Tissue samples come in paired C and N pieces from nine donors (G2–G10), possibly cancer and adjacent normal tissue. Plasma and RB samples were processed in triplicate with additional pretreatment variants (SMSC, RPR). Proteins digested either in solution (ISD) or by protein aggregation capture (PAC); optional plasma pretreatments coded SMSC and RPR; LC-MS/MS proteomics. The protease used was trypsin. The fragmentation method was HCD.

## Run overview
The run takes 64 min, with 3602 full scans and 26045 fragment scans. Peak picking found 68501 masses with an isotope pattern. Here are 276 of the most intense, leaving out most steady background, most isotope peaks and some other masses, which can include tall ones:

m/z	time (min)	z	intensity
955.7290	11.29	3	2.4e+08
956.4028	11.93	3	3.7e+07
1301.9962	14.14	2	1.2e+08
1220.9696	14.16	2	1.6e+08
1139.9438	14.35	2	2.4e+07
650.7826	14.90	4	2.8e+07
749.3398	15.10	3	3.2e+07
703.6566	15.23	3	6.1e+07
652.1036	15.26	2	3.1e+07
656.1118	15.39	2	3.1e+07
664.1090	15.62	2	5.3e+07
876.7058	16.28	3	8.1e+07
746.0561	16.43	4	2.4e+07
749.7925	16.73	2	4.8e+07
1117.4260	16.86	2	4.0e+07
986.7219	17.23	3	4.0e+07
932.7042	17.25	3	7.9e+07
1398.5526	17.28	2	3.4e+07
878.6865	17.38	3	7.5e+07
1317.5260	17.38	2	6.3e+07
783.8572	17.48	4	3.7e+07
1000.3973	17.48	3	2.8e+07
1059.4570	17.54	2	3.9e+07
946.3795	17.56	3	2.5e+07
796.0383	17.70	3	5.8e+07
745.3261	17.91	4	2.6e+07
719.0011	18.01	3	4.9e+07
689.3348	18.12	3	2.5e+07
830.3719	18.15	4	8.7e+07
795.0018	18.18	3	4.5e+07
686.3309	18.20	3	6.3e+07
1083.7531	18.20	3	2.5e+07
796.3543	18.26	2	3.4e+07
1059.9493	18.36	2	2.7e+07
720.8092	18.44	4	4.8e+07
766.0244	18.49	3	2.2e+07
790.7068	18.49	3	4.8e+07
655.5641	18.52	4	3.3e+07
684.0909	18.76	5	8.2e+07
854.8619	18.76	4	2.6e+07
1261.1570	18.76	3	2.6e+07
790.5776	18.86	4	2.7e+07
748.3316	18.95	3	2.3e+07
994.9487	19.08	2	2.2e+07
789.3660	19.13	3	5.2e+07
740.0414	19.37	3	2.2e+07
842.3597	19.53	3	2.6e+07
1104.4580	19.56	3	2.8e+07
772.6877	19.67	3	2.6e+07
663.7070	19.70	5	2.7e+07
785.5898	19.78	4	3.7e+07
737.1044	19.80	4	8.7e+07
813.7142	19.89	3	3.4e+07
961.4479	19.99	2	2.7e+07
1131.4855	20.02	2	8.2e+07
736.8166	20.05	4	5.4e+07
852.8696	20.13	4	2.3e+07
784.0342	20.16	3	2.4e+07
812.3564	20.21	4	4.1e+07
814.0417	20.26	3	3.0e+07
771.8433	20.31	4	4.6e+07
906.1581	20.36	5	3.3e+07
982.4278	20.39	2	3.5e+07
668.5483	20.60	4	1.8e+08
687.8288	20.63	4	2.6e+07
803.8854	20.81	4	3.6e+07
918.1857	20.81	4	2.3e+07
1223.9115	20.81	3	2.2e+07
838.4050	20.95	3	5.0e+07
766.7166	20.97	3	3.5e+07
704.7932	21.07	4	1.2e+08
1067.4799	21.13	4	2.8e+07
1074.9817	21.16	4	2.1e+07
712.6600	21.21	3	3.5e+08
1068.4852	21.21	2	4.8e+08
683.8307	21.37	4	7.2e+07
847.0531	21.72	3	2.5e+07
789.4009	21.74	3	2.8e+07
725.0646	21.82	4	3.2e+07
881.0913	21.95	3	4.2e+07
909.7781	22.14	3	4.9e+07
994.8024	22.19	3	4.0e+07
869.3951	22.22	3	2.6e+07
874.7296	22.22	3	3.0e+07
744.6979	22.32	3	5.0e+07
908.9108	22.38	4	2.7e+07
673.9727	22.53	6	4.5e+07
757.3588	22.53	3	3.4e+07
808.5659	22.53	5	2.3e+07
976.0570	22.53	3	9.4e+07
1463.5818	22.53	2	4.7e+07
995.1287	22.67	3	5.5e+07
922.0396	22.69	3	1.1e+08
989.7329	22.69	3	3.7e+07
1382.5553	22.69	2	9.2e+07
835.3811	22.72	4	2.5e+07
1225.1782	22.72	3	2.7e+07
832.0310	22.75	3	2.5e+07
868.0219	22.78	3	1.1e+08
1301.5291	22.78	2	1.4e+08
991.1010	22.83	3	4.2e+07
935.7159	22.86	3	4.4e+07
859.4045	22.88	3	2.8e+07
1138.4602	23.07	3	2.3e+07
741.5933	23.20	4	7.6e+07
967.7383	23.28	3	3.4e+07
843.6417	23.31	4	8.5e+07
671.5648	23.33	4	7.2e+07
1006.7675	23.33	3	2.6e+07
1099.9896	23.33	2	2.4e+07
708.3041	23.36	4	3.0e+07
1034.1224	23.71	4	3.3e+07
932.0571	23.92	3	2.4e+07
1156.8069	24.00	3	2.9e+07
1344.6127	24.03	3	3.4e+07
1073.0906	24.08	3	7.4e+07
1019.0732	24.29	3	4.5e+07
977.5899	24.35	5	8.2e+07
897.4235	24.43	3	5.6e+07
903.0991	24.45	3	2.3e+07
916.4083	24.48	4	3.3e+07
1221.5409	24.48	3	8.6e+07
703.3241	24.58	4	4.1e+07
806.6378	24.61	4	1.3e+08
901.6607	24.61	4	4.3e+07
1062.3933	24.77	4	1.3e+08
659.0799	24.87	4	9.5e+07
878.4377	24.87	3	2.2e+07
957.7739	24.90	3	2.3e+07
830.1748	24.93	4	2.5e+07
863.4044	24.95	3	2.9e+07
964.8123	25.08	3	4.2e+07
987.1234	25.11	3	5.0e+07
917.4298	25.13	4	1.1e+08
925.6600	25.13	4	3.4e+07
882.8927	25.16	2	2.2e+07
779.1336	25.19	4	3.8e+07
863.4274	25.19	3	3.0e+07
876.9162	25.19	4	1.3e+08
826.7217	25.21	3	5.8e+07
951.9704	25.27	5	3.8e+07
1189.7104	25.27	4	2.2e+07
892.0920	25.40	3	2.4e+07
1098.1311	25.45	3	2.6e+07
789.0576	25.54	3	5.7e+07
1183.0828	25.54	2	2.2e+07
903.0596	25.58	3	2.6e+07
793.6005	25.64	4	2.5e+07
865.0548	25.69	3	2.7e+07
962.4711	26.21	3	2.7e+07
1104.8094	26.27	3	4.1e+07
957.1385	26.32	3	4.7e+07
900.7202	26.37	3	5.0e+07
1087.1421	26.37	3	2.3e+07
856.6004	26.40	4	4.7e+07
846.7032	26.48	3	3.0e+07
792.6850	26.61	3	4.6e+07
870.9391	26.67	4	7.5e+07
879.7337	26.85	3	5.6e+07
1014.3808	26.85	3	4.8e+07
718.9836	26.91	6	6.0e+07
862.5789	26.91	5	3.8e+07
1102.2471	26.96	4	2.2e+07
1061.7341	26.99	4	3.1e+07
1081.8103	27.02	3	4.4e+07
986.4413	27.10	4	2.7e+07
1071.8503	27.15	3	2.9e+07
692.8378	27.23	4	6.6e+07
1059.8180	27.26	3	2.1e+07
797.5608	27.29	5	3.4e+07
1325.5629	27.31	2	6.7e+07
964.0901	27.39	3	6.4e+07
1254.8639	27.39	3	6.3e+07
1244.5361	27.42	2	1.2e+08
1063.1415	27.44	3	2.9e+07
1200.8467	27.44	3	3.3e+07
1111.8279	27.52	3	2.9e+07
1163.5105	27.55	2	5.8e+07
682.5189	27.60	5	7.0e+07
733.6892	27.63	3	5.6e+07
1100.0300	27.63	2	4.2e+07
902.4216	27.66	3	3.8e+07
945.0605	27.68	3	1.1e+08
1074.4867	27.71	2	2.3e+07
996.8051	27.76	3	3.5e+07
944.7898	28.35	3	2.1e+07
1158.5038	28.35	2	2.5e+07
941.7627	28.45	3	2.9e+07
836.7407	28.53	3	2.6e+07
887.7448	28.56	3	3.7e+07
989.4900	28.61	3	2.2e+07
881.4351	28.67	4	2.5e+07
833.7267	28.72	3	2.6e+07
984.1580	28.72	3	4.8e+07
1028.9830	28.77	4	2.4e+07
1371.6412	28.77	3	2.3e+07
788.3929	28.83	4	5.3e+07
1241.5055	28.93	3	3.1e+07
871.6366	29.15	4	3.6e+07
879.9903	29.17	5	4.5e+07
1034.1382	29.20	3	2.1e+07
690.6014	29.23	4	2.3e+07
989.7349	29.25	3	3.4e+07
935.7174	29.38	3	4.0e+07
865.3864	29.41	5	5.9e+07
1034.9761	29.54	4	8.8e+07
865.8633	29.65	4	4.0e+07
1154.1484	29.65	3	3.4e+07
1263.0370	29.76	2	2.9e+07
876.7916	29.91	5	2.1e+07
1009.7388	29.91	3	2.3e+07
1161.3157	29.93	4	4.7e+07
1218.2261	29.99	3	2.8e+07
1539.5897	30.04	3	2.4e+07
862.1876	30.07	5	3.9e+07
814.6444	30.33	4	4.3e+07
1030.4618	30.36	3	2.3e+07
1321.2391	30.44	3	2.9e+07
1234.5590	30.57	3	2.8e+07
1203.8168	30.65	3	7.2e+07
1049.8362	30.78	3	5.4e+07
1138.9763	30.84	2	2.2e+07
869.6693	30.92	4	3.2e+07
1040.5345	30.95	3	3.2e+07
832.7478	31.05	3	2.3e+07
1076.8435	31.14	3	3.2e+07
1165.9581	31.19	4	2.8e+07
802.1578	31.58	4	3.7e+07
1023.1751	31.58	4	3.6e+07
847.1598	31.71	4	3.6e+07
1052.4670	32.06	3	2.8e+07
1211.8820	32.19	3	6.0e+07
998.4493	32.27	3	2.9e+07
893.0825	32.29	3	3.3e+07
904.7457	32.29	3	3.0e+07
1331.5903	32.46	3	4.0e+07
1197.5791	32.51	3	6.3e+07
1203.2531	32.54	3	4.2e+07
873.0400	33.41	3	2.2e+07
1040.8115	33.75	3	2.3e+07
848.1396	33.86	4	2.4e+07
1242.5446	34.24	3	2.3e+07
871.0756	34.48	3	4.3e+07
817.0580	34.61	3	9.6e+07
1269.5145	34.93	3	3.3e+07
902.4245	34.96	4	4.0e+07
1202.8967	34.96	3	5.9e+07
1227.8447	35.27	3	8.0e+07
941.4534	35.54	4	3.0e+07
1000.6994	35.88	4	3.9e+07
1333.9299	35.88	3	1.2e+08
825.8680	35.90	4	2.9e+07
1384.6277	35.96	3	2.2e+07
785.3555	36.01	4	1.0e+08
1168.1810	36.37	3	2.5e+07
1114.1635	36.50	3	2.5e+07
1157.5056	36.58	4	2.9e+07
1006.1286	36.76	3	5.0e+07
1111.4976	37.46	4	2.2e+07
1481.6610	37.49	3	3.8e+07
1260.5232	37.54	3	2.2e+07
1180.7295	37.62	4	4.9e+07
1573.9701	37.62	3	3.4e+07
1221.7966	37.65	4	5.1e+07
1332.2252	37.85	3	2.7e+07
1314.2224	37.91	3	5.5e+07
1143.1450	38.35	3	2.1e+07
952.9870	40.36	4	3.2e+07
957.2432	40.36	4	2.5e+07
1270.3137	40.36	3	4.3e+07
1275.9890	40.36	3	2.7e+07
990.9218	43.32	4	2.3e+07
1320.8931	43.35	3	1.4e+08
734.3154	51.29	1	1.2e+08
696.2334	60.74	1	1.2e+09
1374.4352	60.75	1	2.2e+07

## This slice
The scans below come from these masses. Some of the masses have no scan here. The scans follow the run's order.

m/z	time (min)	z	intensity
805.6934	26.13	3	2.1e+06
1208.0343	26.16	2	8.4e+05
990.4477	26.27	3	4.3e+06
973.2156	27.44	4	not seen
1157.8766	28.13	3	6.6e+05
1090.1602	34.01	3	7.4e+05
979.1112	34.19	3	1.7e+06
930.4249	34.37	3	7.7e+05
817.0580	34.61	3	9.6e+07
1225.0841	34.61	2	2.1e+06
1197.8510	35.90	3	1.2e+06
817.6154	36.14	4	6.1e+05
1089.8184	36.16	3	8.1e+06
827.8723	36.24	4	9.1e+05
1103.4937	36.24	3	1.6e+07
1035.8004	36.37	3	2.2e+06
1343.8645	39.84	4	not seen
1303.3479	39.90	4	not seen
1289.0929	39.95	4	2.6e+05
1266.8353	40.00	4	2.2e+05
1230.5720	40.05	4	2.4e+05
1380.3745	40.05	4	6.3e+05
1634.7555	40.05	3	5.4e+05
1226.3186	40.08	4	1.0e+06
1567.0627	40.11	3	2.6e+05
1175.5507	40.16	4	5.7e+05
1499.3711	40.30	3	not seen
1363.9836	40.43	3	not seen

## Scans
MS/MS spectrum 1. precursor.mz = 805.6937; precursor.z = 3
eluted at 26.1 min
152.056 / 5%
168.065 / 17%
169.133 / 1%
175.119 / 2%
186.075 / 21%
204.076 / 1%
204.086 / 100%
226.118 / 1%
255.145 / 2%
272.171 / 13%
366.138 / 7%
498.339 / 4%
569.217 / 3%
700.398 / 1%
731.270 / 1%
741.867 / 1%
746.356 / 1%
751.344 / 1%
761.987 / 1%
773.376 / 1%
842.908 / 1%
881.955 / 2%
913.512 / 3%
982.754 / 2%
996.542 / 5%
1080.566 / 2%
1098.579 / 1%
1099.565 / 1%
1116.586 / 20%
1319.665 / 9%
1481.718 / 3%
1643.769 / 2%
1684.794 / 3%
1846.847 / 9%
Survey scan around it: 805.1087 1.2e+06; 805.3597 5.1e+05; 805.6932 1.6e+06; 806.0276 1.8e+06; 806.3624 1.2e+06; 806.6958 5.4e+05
Fragment matches: oxonium HexNAc-2H2O = 168.065 | y1+ = 175.119 | oxonium HexNAc-H2O = 186.075 | oxonium HexNAc = 204.086 | y2-NH3+ = 255.145 | y2+ = 272.171 | oxonium HexHexNAc = 366.138 | y4+ = 498.339 | y6+ = 700.398 | Y0+ = 913.512 | Y1+ = 1116.586 | Y2+ = 1319.665 | Y3+ = 1481.718 | Y4+ = 1643.769
Best match: N(HexNAc5Hex3)VSDIIPR (prob. 0.90)

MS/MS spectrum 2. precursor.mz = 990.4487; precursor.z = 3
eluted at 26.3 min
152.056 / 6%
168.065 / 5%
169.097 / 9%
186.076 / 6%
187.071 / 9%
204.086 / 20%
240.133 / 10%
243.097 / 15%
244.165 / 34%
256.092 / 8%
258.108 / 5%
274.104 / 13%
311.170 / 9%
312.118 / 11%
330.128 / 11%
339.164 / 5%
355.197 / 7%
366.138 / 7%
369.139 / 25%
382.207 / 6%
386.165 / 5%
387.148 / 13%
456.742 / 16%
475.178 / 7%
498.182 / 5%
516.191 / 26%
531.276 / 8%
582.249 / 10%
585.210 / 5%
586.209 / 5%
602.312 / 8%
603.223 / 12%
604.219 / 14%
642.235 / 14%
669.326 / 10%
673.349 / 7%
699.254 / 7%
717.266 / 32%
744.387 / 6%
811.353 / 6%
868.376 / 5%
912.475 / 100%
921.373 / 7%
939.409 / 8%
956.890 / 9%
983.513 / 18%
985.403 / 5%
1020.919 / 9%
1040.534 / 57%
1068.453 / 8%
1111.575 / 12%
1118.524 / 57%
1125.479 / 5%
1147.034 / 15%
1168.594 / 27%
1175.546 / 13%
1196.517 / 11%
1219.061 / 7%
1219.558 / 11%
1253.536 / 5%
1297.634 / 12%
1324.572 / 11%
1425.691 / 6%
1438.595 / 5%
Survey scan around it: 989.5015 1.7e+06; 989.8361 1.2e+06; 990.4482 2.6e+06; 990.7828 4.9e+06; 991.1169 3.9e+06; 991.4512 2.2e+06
Fragment matches: b3-H2O+ = 256.092 | b3+ = 274.104 | y4-NH3+ = 586.209 | y4+ = 603.223 | b12+ = 1168.594 | b13+ = 1297.634 | b14+ = 1425.691
Best match: SEGSSVNLSPPLEQC(cam)VPDRGQQY(ph)QGR as its M+1 isotope (prob. 0.30); else SEGSSVNLS(ph)PPLEQC(cam)VPDRGQQYQGR as its M+1 isotope (prob. 0.05)
The fragments leave the site open.

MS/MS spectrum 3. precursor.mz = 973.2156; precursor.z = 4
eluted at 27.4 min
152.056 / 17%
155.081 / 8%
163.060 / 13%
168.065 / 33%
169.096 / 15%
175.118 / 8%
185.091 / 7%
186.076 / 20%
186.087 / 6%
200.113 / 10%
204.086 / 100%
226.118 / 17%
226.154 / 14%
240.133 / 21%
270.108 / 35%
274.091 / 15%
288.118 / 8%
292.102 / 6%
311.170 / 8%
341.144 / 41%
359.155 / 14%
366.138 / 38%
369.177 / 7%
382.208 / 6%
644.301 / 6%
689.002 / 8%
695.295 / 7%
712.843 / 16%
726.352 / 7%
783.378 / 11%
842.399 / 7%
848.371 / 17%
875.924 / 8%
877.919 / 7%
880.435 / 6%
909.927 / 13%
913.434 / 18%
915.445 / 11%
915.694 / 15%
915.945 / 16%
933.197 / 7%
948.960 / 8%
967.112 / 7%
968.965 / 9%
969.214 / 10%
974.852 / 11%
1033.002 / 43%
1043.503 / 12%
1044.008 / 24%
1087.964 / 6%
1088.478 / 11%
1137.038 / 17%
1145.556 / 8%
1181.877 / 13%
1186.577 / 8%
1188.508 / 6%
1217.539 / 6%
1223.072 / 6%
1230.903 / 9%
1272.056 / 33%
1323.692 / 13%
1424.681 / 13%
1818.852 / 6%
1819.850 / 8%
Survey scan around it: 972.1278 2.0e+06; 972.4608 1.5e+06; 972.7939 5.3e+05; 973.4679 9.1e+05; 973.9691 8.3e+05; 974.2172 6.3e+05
Fragment matches: y20+++ = 689.002 | y15++ = 842.399 | y16++ = 877.919 | b18++ = 913.434 | y35++++ = 915.445 | y35++++ M+1 = 915.694 | y35++++ M+2 = 915.945 | y18++ = 948.960 | p-NH3++++ = 968.965 | p-NH3++++ M+1 = 969.214 | b21++ = 1033.002 | y12+ = 1323.692
Best match: GSSPQN(deam)TTTPKPSVEGQQPAAAAAC(cam)EPVDHAQSESILK (prob. 0.45)

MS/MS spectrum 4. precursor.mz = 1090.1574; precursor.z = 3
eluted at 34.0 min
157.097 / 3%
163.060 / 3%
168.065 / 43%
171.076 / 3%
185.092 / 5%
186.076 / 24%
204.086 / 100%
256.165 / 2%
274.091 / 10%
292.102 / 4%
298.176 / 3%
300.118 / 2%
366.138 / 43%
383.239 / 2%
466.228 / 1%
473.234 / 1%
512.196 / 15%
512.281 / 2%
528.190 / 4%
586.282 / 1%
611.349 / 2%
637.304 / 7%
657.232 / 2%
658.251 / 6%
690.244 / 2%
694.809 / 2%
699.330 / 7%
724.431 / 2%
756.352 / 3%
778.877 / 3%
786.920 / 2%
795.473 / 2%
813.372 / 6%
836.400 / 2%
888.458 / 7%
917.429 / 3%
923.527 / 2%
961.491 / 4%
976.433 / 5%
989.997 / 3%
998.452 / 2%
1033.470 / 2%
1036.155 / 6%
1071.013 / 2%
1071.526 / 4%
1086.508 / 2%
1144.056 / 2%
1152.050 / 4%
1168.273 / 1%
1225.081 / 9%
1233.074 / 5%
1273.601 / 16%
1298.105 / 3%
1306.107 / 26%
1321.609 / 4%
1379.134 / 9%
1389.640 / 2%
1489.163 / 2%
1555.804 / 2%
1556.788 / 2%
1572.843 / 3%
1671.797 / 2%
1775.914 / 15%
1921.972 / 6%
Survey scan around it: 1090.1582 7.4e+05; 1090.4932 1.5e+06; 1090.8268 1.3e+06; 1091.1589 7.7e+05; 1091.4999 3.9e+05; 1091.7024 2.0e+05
Fragment matches: oxonium HexNAc-2H2O = 168.065 | oxonium HexNAc-H2O = 186.076 | oxonium HexNAc = 204.086 | oxonium NeuAc-H2O = 274.091 | oxonium NeuAc = 292.102 | oxonium HexHexNAc = 366.138 | y3+ = 383.239 | oxonium HexHexNAcFuc = 512.196 | y4+ = 512.281 | oxonium Hex2HexNAc = 528.190 | y5+ = 611.349 | oxonium HexHexNAcNeuAc = 657.232 | y6+ = 724.431 | Y0++ = 786.920 | y7+ = 795.473 | Y1++ = 888.458 | y8+ = 923.527 | Y1+Fuc++ = 961.491 | Y2++ = 989.997 | Y4++ = 1152.050 | Y5++ = 1233.074 | Y0+ = 1572.843 | Y1+ = 1775.914 | Y1+Fuc+ = 1921.972
Best match: TN(HexNAc3Hex4Fuc1NeuAc1)STFVQALVEHVK as its M+1 isotope (prob. 0.90)

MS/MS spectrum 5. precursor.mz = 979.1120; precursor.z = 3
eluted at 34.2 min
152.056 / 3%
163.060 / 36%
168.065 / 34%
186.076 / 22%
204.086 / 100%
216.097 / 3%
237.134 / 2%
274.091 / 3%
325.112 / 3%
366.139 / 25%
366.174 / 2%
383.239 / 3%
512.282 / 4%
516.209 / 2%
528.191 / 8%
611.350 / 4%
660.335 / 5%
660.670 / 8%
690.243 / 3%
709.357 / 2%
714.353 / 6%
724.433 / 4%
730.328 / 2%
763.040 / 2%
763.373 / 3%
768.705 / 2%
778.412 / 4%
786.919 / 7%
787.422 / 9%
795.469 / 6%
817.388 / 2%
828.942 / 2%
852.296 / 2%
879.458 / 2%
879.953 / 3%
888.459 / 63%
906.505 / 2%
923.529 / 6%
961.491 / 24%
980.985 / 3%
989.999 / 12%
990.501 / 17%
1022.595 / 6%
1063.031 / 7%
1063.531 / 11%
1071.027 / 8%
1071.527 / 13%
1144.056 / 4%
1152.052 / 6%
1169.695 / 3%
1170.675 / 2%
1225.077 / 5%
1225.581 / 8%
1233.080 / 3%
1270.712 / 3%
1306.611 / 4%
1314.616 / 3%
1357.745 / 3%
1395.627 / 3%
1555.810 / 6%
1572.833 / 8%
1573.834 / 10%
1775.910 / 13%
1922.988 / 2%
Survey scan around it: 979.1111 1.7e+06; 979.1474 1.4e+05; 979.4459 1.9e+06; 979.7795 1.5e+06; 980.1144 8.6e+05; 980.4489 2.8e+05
Fragment matches: oxonium HexNAc-2H2O = 168.065 | oxonium HexNAc-H2O = 186.076 | oxonium HexNAc = 204.086 | b2+ = 216.097 | internal HV = 237.134 | oxonium HexHexNAc = 366.139 | internal VEH = 366.174 | y3+ = 383.239 | y4+ = 512.282 | oxonium Hex2HexNAc = 528.191 | y5+ = 611.350 | Y2+++ = 660.335 | Y2+++ M+1 = 660.670 | Y3+++ = 714.353 | y6+ = 724.433 | Y0++ = 786.919 | Y0++ M+1 = 787.422 | y7+ = 795.469 | Y1++ = 888.459 | y8-NH3+ = 906.505 | y8+ = 923.529 | Y1+Fuc++ = 961.491 | Y2++ = 989.999 | Y2++ M+1 = 990.501 | y9+ = 1022.595 | Y2+Fuc++ = 1063.031 | Y2+Fuc++ M+1 = 1063.531 | Y3++ = 1071.027 | Y3++ M+1 = 1071.527 | Y4++ = 1152.052 | Y5++ = 1233.080 | y11+ = 1270.712 | y12+ = 1357.745 | Y0+ = 1572.833 | Y0+ M+1 = 1573.834 | Y1+ = 1775.910
Best match: TN(HexNAc2Hex5Fuc1)STFVQALVEHVK (prob. 0.90)

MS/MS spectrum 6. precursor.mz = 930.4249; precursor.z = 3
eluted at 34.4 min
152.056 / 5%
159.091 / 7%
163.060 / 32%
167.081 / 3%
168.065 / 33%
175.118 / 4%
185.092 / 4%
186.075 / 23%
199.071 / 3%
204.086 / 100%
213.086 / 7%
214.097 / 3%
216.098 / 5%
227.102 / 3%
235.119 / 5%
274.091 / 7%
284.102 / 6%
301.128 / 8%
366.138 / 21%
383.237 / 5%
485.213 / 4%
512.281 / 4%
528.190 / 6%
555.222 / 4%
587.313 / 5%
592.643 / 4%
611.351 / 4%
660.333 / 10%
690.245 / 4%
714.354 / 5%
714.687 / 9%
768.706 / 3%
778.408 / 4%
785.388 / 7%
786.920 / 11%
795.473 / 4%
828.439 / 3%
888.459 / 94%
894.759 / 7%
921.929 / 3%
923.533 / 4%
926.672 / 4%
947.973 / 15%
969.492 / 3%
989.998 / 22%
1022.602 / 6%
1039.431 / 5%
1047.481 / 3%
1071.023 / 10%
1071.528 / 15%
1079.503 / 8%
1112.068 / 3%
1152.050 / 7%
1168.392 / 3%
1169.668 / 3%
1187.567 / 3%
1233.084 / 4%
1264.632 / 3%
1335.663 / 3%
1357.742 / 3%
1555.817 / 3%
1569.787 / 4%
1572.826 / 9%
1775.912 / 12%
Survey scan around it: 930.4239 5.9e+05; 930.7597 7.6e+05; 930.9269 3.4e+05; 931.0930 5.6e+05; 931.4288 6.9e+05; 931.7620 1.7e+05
Fragment matches: oxonium HexNAc-2H2O = 168.065 | oxonium HexNAc-H2O = 186.075 | b2-NH3+ = 199.071 | oxonium HexNAc = 204.086 | b2+ = 216.098 | oxonium HexHexNAc = 366.138 | y3+ = 383.237 | y4+ = 512.281 | oxonium Hex2HexNAc = 528.190 | Y1+++ = 592.643 | y5+ = 611.351 | Y2+++ = 660.333 | Y3+++ = 714.354 | Y3+++ M+1 = 714.687 | Y0++ = 786.920 | y7+ = 795.473 | Y1++ = 888.459 | y8+ = 923.533 | Y2++ = 989.998 | y9+ = 1022.602 | Y3++ = 1071.023 | Y3++ M+1 = 1071.528 | Y4++ = 1152.050 | y10+ = 1169.668 | Y5++ = 1233.084 | y12+ = 1357.742 | Y0+ = 1572.826 | Y1+ = 1775.912
Best match: TN(HexNAc2Hex5)STFVQALVEHVK (prob. 0.90)

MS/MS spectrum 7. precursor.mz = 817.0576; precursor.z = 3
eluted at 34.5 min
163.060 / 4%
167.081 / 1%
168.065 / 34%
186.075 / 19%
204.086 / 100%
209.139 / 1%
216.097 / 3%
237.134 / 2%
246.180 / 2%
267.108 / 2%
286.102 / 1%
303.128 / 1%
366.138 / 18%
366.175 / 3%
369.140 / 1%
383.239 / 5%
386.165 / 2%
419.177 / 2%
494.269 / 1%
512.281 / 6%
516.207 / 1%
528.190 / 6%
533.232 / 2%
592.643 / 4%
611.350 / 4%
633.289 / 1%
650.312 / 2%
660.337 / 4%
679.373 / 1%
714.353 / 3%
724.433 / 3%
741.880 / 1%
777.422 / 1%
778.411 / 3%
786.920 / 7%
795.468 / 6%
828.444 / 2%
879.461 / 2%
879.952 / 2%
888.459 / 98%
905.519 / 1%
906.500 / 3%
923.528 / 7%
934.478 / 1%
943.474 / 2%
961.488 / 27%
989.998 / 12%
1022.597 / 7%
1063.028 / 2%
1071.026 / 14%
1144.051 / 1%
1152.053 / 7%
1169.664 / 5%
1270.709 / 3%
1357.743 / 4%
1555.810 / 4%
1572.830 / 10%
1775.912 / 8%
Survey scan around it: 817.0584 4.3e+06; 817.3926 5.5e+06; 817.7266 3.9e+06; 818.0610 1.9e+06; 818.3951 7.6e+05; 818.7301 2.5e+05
Fragment matches: oxonium HexNAc-2H2O = 168.065 | oxonium HexNAc-H2O = 186.075 | oxonium HexNAc = 204.086 | internal HV-CO = 209.139 | b2+ = 216.097 | internal HV = 237.134 | y2+ = 246.180 | internal EH = 267.108 | b3-NH3+ = 286.102 | b3+ = 303.128 | oxonium HexHexNAc = 366.138 | internal VEH = 366.175 | y3+ = 383.239 | b4-H2O+ = 386.165 | y4-H2O+ = 494.269 | y4+ = 512.281 | oxonium Hex2HexNAc = 528.190 | b5-H2O+ = 533.232 | Y1+++ = 592.643 | y5+ = 611.350 | b6-NH3+ = 633.289 | b6+ = 650.312 | Y2+++ = 660.337 | y12++ = 679.373 | Y3+++ = 714.353 | y6+ = 724.433 | Y0++ = 786.920 | y7+ = 795.468 | Y1++ = 888.459 | y8-H2O+ = 905.519 | y8-NH3+ = 906.500 | y8+ = 923.528 | Y1+Fuc++ = 961.488 | Y2++ = 989.998 | y9+ = 1022.597 | Y2+Fuc++ = 1063.028 | Y3++ = 1071.026 | Y4++ = 1152.053 | y10+ = 1169.664 | y11+ = 1270.709 | y12+ = 1357.743 | Y0+ = 1572.830 | Y1+ = 1775.912
Best match: TN(HexNAc2Hex2Fuc1)STFVQALVEHVK (prob. 0.90)

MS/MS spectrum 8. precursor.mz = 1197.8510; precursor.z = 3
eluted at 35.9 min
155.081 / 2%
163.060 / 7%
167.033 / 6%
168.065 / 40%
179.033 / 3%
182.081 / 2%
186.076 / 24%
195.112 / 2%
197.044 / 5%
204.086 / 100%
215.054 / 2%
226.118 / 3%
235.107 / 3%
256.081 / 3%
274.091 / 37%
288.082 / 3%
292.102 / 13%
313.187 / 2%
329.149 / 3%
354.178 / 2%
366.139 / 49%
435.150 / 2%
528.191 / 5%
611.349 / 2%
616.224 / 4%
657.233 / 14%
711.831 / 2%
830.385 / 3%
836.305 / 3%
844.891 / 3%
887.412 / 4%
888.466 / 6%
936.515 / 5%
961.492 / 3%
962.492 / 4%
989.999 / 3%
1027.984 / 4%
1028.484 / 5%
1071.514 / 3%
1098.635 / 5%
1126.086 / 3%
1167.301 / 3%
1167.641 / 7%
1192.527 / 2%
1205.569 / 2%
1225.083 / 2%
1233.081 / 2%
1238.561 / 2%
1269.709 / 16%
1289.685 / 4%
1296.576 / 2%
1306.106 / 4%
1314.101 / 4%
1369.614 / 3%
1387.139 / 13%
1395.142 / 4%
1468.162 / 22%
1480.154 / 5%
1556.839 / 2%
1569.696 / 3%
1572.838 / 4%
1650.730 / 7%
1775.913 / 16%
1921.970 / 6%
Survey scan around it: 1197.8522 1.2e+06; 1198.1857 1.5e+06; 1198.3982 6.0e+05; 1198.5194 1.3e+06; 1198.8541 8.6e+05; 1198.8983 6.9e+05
Fragment matches: nothing assigned
Best match: none found

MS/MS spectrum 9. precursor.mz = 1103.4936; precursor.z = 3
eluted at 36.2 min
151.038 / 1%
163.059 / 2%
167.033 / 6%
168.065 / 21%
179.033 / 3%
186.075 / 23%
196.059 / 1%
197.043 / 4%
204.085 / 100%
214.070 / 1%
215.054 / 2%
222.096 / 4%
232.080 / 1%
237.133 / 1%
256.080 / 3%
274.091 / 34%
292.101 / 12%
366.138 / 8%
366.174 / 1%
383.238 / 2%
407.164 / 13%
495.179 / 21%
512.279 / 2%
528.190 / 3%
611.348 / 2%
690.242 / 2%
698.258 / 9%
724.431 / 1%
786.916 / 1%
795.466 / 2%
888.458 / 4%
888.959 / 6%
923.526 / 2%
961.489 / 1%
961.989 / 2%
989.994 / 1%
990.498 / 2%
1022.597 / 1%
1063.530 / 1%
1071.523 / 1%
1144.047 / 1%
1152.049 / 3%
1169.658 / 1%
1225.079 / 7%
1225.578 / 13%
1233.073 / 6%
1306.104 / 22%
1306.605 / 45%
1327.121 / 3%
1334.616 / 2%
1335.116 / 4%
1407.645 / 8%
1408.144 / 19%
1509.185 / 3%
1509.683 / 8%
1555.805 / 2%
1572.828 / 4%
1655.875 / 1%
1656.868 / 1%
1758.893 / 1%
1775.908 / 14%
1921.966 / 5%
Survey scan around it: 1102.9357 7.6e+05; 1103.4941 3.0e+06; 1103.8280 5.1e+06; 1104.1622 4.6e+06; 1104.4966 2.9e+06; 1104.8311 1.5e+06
Fragment matches: oxonium HexNAc-2H2O = 168.065 | oxonium HexNAc-H2O = 186.075 | oxonium HexNAc = 204.085 | internal HV = 237.133 | oxonium NeuAc-H2O = 274.091 | oxonium NeuAc = 292.101 | oxonium HexHexNAc = 366.138 | internal VEH = 366.174 | y3+ = 383.238 | y4+ = 512.279 | oxonium Hex2HexNAc = 528.190 | y5+ = 611.348 | y6+ = 724.431 | Y0++ = 786.916 | y7+ = 795.466 | Y1++ = 888.458 | Y1++ M+1 = 888.959 | y8+ = 923.526 | Y1+Fuc++ = 961.489 | Y1+Fuc++ M+1 = 961.989 | Y2++ = 989.994 | Y2++ M+1 = 990.498 | y9+ = 1022.597 | Y4++ = 1152.049 | y10+ = 1169.658 | Y5++ = 1233.073 | Y0+ = 1572.828 | Y1+ = 1775.908 | Y1+Fuc+ = 1921.966
Best match: TN(HexNAc4Hex3Fuc1NeuAc1)STFVQALVEHVK (prob. 0.90)

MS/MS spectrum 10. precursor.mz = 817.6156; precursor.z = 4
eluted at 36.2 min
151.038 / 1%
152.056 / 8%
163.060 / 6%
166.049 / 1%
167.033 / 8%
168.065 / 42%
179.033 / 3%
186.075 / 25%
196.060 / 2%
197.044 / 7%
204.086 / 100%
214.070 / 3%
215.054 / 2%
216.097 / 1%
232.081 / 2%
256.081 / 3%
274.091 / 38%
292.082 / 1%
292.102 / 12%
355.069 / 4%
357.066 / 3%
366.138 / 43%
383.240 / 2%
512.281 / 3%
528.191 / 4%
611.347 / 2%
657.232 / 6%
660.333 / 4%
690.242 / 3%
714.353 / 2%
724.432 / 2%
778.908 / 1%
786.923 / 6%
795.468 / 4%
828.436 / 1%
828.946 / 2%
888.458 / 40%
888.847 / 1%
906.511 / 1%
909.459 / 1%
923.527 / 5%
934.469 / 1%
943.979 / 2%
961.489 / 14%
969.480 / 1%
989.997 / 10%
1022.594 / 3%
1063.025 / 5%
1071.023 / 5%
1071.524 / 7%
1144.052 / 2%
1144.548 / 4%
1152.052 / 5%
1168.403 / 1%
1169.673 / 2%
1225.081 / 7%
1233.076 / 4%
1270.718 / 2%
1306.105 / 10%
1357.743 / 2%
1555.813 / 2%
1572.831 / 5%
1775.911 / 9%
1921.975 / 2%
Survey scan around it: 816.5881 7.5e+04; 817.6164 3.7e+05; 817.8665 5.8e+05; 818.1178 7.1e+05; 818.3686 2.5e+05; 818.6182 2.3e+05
Fragment matches: oxonium HexNAc-2H2O = 168.065 | oxonium HexNAc-H2O = 186.075 | oxonium HexNAc = 204.086 | b2+ = 216.097 | oxonium NeuAc-H2O = 274.091 | oxonium NeuAc = 292.102 | oxonium HexHexNAc = 366.138 | y3+ = 383.240 | y4+ = 512.281 | oxonium Hex2HexNAc = 528.191 | y5+ = 611.347 | oxonium HexHexNAcNeuAc = 657.232 | Y2+++ = 660.333 | Y3+++ = 714.353 | y6+ = 724.432 | Y0++ = 786.923 | y7+ = 795.468 | Y1++ = 888.458 | y8-NH3+ = 906.511 | y8+ = 923.527 | Y1+Fuc++ = 961.489 | Y2++ = 989.997 | y9+ = 1022.594 | Y2+Fuc++ = 1063.025 | Y3++ = 1071.023 | Y3++ M+1 = 1071.524 | Y4++ = 1152.052 | y10+ = 1169.673 | Y5++ = 1233.076 | y11+ = 1270.718 | y12+ = 1357.743 | Y0+ = 1572.831 | Y1+ = 1775.911 | Y1+Fuc+ = 1921.975
Best match: TN(HexNAc3Hex4Fuc1NeuAc1)STFVQALVEHVK (prob. 0.90)

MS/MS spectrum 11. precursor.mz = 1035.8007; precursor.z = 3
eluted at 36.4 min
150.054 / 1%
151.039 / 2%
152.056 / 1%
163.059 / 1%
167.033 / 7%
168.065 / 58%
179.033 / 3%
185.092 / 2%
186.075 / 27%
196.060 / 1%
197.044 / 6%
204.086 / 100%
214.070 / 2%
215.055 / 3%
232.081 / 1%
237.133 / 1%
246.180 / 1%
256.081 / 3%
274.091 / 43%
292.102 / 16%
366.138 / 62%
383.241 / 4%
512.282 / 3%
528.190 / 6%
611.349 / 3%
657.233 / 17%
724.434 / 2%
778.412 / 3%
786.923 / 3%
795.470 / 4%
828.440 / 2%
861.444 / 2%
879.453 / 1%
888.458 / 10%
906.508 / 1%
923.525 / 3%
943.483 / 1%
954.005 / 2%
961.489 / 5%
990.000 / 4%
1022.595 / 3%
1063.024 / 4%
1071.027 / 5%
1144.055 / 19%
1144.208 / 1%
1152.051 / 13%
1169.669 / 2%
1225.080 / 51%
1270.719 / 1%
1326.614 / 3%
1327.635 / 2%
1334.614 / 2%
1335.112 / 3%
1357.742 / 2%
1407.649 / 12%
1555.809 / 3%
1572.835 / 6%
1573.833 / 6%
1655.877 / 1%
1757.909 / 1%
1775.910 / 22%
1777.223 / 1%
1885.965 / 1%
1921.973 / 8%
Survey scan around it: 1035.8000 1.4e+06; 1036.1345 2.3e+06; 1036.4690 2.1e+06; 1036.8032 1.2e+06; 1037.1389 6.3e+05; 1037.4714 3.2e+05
Fragment matches: oxonium HexNAc-2H2O = 168.065 | oxonium HexNAc-H2O = 186.075 | oxonium HexNAc = 204.086 | internal HV = 237.133 | y2+ = 246.180 | oxonium NeuAc-H2O = 274.091 | oxonium NeuAc = 292.102 | oxonium HexHexNAc = 366.138 | y3+ = 383.241 | y4+ = 512.282 | oxonium Hex2HexNAc = 528.190 | y5+ = 611.349 | oxonium HexHexNAcNeuAc = 657.233 | y6+ = 724.434 | Y0++ = 786.923 | y7+ = 795.470 | Y1++ = 888.458 | y8-NH3+ = 906.508 | y8+ = 923.525 | Y1+Fuc++ = 961.489 | Y2++ = 990.000 | y9+ = 1022.595 | Y2+Fuc++ = 1063.024 | Y3++ = 1071.027 | Y4++ = 1152.051 | y10+ = 1169.669 | y11+ = 1270.719 | y12+ = 1357.742 | Y0+ = 1572.835 | Y0+ M+1 = 1573.833 | Y1+ = 1775.910 | Y1+Fuc+ = 1921.973
Best match: TN(HexNAc3Hex3Fuc1NeuAc1)STFVQALVEHVK (prob. 0.90)

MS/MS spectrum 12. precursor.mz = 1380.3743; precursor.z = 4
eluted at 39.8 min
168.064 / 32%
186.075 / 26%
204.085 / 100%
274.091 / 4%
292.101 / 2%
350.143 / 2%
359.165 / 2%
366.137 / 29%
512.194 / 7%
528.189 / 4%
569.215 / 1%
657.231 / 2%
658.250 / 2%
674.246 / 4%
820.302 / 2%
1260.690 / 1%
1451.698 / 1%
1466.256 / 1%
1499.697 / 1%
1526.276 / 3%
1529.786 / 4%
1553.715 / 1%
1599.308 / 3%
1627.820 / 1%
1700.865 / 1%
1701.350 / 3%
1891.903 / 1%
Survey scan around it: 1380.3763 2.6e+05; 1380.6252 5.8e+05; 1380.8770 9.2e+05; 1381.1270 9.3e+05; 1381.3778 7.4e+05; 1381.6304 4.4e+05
Fragment matches: nothing assigned
Best match: no peptide assigned

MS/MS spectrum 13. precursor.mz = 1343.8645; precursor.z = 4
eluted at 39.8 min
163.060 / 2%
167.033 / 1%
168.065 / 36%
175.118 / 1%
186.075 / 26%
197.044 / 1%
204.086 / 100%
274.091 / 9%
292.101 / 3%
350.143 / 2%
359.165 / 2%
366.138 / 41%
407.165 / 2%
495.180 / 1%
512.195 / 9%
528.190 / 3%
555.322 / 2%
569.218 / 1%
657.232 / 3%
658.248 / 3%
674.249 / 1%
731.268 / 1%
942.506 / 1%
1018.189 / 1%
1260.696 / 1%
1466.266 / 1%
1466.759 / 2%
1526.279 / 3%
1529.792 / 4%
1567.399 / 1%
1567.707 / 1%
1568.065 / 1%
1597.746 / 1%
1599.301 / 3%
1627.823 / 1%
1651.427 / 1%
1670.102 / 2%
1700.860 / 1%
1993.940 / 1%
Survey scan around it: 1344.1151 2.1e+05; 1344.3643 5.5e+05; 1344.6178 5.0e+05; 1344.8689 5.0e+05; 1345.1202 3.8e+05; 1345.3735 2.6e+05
Fragment matches: nothing assigned
Best match: none found

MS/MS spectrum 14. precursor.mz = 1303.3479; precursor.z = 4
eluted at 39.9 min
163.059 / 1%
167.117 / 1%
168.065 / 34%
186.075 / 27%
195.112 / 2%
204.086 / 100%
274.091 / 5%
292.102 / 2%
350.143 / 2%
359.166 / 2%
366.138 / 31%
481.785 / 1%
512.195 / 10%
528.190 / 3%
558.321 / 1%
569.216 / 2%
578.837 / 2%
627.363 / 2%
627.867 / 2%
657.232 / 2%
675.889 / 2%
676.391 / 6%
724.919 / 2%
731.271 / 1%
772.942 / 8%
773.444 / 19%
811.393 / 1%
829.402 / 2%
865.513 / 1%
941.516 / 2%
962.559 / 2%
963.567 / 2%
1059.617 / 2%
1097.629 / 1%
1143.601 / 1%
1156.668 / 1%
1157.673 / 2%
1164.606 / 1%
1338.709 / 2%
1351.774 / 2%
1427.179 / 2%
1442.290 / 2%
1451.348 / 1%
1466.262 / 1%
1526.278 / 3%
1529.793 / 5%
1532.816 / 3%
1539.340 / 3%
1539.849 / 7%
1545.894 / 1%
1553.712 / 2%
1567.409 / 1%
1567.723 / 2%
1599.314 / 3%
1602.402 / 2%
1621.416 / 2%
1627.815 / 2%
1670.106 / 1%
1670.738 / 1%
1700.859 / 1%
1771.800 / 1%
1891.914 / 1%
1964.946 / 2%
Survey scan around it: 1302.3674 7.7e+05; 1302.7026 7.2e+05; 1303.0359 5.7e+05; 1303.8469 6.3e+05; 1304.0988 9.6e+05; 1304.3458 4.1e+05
Fragment matches: nothing assigned
Best match: no peptide assigned

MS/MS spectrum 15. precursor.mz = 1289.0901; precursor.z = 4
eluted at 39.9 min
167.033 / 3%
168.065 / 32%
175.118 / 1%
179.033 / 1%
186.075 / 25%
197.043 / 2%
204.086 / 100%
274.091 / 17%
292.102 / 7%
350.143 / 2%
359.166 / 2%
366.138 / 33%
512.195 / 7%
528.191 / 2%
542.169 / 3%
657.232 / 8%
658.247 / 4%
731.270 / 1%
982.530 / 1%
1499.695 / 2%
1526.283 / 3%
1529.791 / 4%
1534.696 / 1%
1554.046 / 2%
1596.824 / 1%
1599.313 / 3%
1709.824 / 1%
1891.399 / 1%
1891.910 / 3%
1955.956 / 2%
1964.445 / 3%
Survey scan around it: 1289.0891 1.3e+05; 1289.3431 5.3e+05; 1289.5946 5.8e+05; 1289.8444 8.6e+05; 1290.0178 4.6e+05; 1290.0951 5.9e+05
Fragment matches: nothing assigned
Best match: no reliable match

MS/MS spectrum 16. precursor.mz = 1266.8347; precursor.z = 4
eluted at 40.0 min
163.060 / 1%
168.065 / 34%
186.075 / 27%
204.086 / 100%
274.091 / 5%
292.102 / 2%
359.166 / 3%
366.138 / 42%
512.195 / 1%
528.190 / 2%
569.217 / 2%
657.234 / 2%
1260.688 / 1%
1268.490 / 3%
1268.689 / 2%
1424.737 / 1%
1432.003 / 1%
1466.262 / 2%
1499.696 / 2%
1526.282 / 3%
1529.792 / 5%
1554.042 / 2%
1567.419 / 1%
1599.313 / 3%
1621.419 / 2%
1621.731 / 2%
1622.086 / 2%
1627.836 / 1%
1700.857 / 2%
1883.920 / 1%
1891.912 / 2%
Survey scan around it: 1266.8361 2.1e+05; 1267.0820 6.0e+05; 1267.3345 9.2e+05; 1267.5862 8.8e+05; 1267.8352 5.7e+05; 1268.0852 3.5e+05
Fragment matches: nothing assigned
Best match: unknown

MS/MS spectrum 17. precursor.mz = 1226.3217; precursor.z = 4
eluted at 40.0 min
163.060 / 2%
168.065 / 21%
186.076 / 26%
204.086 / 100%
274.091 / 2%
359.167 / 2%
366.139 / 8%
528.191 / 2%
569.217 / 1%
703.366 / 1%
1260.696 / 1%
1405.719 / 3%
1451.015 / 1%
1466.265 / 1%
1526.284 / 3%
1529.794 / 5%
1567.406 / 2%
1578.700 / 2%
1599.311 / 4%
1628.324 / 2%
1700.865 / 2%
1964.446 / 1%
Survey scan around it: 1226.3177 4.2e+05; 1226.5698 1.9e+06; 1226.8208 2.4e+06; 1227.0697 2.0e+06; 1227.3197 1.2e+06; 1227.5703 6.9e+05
Fragment matches: nothing assigned
Best match: unidentified

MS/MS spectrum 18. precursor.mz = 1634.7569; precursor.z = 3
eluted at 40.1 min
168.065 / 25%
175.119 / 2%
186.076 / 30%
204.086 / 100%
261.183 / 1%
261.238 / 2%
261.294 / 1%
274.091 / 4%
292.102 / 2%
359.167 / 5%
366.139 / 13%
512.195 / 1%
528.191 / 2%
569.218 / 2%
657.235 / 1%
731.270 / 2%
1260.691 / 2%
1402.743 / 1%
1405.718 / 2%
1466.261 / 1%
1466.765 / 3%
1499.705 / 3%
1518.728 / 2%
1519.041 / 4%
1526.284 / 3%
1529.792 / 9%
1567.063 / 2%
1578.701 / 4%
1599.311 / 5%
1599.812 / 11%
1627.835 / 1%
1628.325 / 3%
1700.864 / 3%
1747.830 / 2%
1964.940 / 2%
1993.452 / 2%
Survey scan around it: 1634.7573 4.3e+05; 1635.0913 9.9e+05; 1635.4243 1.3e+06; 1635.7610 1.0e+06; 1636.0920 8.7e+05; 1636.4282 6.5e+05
Fragment matches: nothing assigned
Best match: unidentified

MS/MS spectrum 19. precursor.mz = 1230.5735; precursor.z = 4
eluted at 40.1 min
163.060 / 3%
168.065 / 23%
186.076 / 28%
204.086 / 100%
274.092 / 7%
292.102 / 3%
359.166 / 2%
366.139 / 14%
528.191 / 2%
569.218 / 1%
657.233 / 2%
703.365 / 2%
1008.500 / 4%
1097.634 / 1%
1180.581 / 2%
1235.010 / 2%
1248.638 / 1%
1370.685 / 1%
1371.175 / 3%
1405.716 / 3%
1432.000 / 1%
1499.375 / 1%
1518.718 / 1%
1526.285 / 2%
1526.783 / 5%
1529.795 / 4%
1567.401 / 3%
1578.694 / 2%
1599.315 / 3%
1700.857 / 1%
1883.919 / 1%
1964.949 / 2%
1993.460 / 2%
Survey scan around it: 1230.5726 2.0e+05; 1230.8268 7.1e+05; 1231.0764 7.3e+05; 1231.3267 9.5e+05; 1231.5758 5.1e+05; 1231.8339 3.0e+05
Fragment matches: nothing assigned
Best match: unassigned

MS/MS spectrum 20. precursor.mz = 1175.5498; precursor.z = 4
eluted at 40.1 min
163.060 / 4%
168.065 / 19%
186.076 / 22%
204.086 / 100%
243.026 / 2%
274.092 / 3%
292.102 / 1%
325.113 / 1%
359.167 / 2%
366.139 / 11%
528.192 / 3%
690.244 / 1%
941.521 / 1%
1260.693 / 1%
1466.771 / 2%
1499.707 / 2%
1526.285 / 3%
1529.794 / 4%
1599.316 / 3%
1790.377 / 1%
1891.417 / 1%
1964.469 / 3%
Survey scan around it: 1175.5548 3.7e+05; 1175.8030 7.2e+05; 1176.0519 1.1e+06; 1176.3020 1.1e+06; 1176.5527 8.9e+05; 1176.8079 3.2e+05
Fragment matches: nothing assigned
Best match: unidentified

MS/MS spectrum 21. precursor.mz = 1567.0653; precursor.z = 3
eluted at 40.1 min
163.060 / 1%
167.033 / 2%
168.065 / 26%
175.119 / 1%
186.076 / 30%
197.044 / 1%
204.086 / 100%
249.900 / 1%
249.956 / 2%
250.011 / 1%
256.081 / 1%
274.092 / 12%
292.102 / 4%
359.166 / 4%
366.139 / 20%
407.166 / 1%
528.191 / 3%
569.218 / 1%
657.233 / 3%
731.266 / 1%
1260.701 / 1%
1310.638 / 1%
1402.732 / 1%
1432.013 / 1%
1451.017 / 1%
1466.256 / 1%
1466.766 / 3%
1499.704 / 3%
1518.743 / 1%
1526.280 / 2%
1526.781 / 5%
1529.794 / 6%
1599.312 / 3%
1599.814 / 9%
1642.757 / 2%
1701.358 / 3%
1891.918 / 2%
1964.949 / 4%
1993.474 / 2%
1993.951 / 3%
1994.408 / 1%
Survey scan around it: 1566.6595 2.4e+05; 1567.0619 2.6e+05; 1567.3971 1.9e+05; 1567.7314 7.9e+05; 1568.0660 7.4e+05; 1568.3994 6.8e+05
Fragment matches: nothing assigned
Best match: not identified

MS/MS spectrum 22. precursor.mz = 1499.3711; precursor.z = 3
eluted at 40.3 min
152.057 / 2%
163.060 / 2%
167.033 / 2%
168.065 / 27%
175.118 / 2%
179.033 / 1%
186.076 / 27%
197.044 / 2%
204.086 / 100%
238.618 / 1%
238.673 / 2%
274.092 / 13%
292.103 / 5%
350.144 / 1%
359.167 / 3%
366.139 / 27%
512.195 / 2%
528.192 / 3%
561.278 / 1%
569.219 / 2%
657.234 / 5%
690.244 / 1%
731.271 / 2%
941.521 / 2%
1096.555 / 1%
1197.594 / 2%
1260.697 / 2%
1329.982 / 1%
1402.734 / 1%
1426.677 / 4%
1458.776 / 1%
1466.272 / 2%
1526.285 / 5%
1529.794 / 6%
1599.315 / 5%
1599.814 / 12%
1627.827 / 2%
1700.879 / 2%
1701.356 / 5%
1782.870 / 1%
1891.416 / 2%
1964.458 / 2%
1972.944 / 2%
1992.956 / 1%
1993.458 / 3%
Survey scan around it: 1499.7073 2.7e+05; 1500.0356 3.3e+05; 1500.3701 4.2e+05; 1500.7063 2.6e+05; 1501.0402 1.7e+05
Fragment matches: nothing assigned
Best match: not identified

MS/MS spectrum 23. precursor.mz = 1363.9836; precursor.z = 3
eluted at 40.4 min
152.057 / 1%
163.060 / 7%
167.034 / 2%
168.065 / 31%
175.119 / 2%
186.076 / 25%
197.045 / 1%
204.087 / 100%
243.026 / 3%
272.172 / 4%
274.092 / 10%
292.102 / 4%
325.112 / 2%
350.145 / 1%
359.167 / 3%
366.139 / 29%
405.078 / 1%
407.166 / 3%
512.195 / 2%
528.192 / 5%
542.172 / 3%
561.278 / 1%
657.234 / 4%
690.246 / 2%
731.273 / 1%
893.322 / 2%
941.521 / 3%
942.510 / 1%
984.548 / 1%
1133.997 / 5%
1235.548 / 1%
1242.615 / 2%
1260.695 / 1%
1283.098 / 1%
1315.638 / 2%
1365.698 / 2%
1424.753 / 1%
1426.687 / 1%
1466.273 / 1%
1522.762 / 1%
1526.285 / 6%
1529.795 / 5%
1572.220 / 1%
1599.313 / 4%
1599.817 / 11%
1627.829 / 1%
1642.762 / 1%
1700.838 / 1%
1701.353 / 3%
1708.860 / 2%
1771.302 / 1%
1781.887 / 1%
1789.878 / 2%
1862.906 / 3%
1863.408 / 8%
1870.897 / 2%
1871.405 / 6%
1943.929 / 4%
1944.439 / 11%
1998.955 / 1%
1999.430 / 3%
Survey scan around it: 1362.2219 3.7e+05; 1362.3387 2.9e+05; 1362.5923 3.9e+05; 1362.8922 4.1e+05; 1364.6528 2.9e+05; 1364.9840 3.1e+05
Fragment matches: oxonium HexNAc-2H2O = 168.065 | y1+ = 175.119 | oxonium HexNAc-H2O = 186.076 | oxonium HexNAc = 204.087 | b3+ = 359.167 | oxonium HexHexNAc = 366.139 | oxonium HexHexNAcFuc = 512.195 | oxonium Hex2HexNAc = 528.192 | b9+ = 984.548 | b11+ = 1260.695 | Y0++ = 1424.753 | Y1++ = 1526.285 | b14+ = 1529.795 | Y1+Fuc++ = 1599.313 | Y1+Fuc++ M+1 = 1599.817 | Y2++ = 1627.829 | Y3++ = 1708.860 | Y4++ = 1789.878 | Y5++ = 1870.897 | Y5++ M+1 = 1871.405
Best match: RSDSVILNVLYGPDAPTISPLNTSYR carrying about 1241 Da of N-glycan of unsettled composition (prob. 0.90)

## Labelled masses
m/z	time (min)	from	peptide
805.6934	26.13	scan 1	N(HexNAc5Hex3)VSDIIPR
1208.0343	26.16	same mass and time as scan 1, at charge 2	N(HexNAc5Hex3)VSDIIPR
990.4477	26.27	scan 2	SEGSSVNLSPPLEQC(cam)VPDRGQQY(ph)QGR as its M+1 isotope (only a guess)
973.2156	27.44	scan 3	GSSPQN(deam)TTTPKPSVEGQQPAAAAAC(cam)EPVDHAQSESILK (only a guess)
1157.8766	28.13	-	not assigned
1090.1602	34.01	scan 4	TN(HexNAc3Hex4Fuc1NeuAc1)STFVQALVEHVK as its M+1 isotope
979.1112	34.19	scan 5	TN(HexNAc2Hex5Fuc1)STFVQALVEHVK
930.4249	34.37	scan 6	TN(HexNAc2Hex5)STFVQALVEHVK
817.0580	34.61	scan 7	TN(HexNAc2Hex2Fuc1)STFVQALVEHVK
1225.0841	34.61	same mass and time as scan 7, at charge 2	TN(HexNAc2Hex2Fuc1)STFVQALVEHVK
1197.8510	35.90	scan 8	not assigned
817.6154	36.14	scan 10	TN(HexNAc3Hex4Fuc1NeuAc1)STFVQALVEHVK
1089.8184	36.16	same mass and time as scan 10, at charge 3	TN(HexNAc3Hex4Fuc1NeuAc1)STFVQALVEHVK
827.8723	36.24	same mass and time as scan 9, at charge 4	TN(HexNAc4Hex3Fuc1NeuAc1)STFVQALVEHVK
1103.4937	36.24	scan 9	TN(HexNAc4Hex3Fuc1NeuAc1)STFVQALVEHVK
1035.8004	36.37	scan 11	TN(HexNAc3Hex3Fuc1NeuAc1)STFVQALVEHVK
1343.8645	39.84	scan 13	not assigned
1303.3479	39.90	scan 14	not assigned
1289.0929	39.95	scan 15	not assigned
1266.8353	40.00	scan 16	not assigned
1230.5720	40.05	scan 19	not assigned
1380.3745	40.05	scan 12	not assigned
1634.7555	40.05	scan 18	not assigned
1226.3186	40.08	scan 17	not assigned
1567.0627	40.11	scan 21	not assigned
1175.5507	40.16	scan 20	not assigned
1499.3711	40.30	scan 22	not assigned
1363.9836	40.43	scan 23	RSDSVILNVLYGPDAPTISPLNTSYR with an N-glycan of about 1241 Da, composition not settled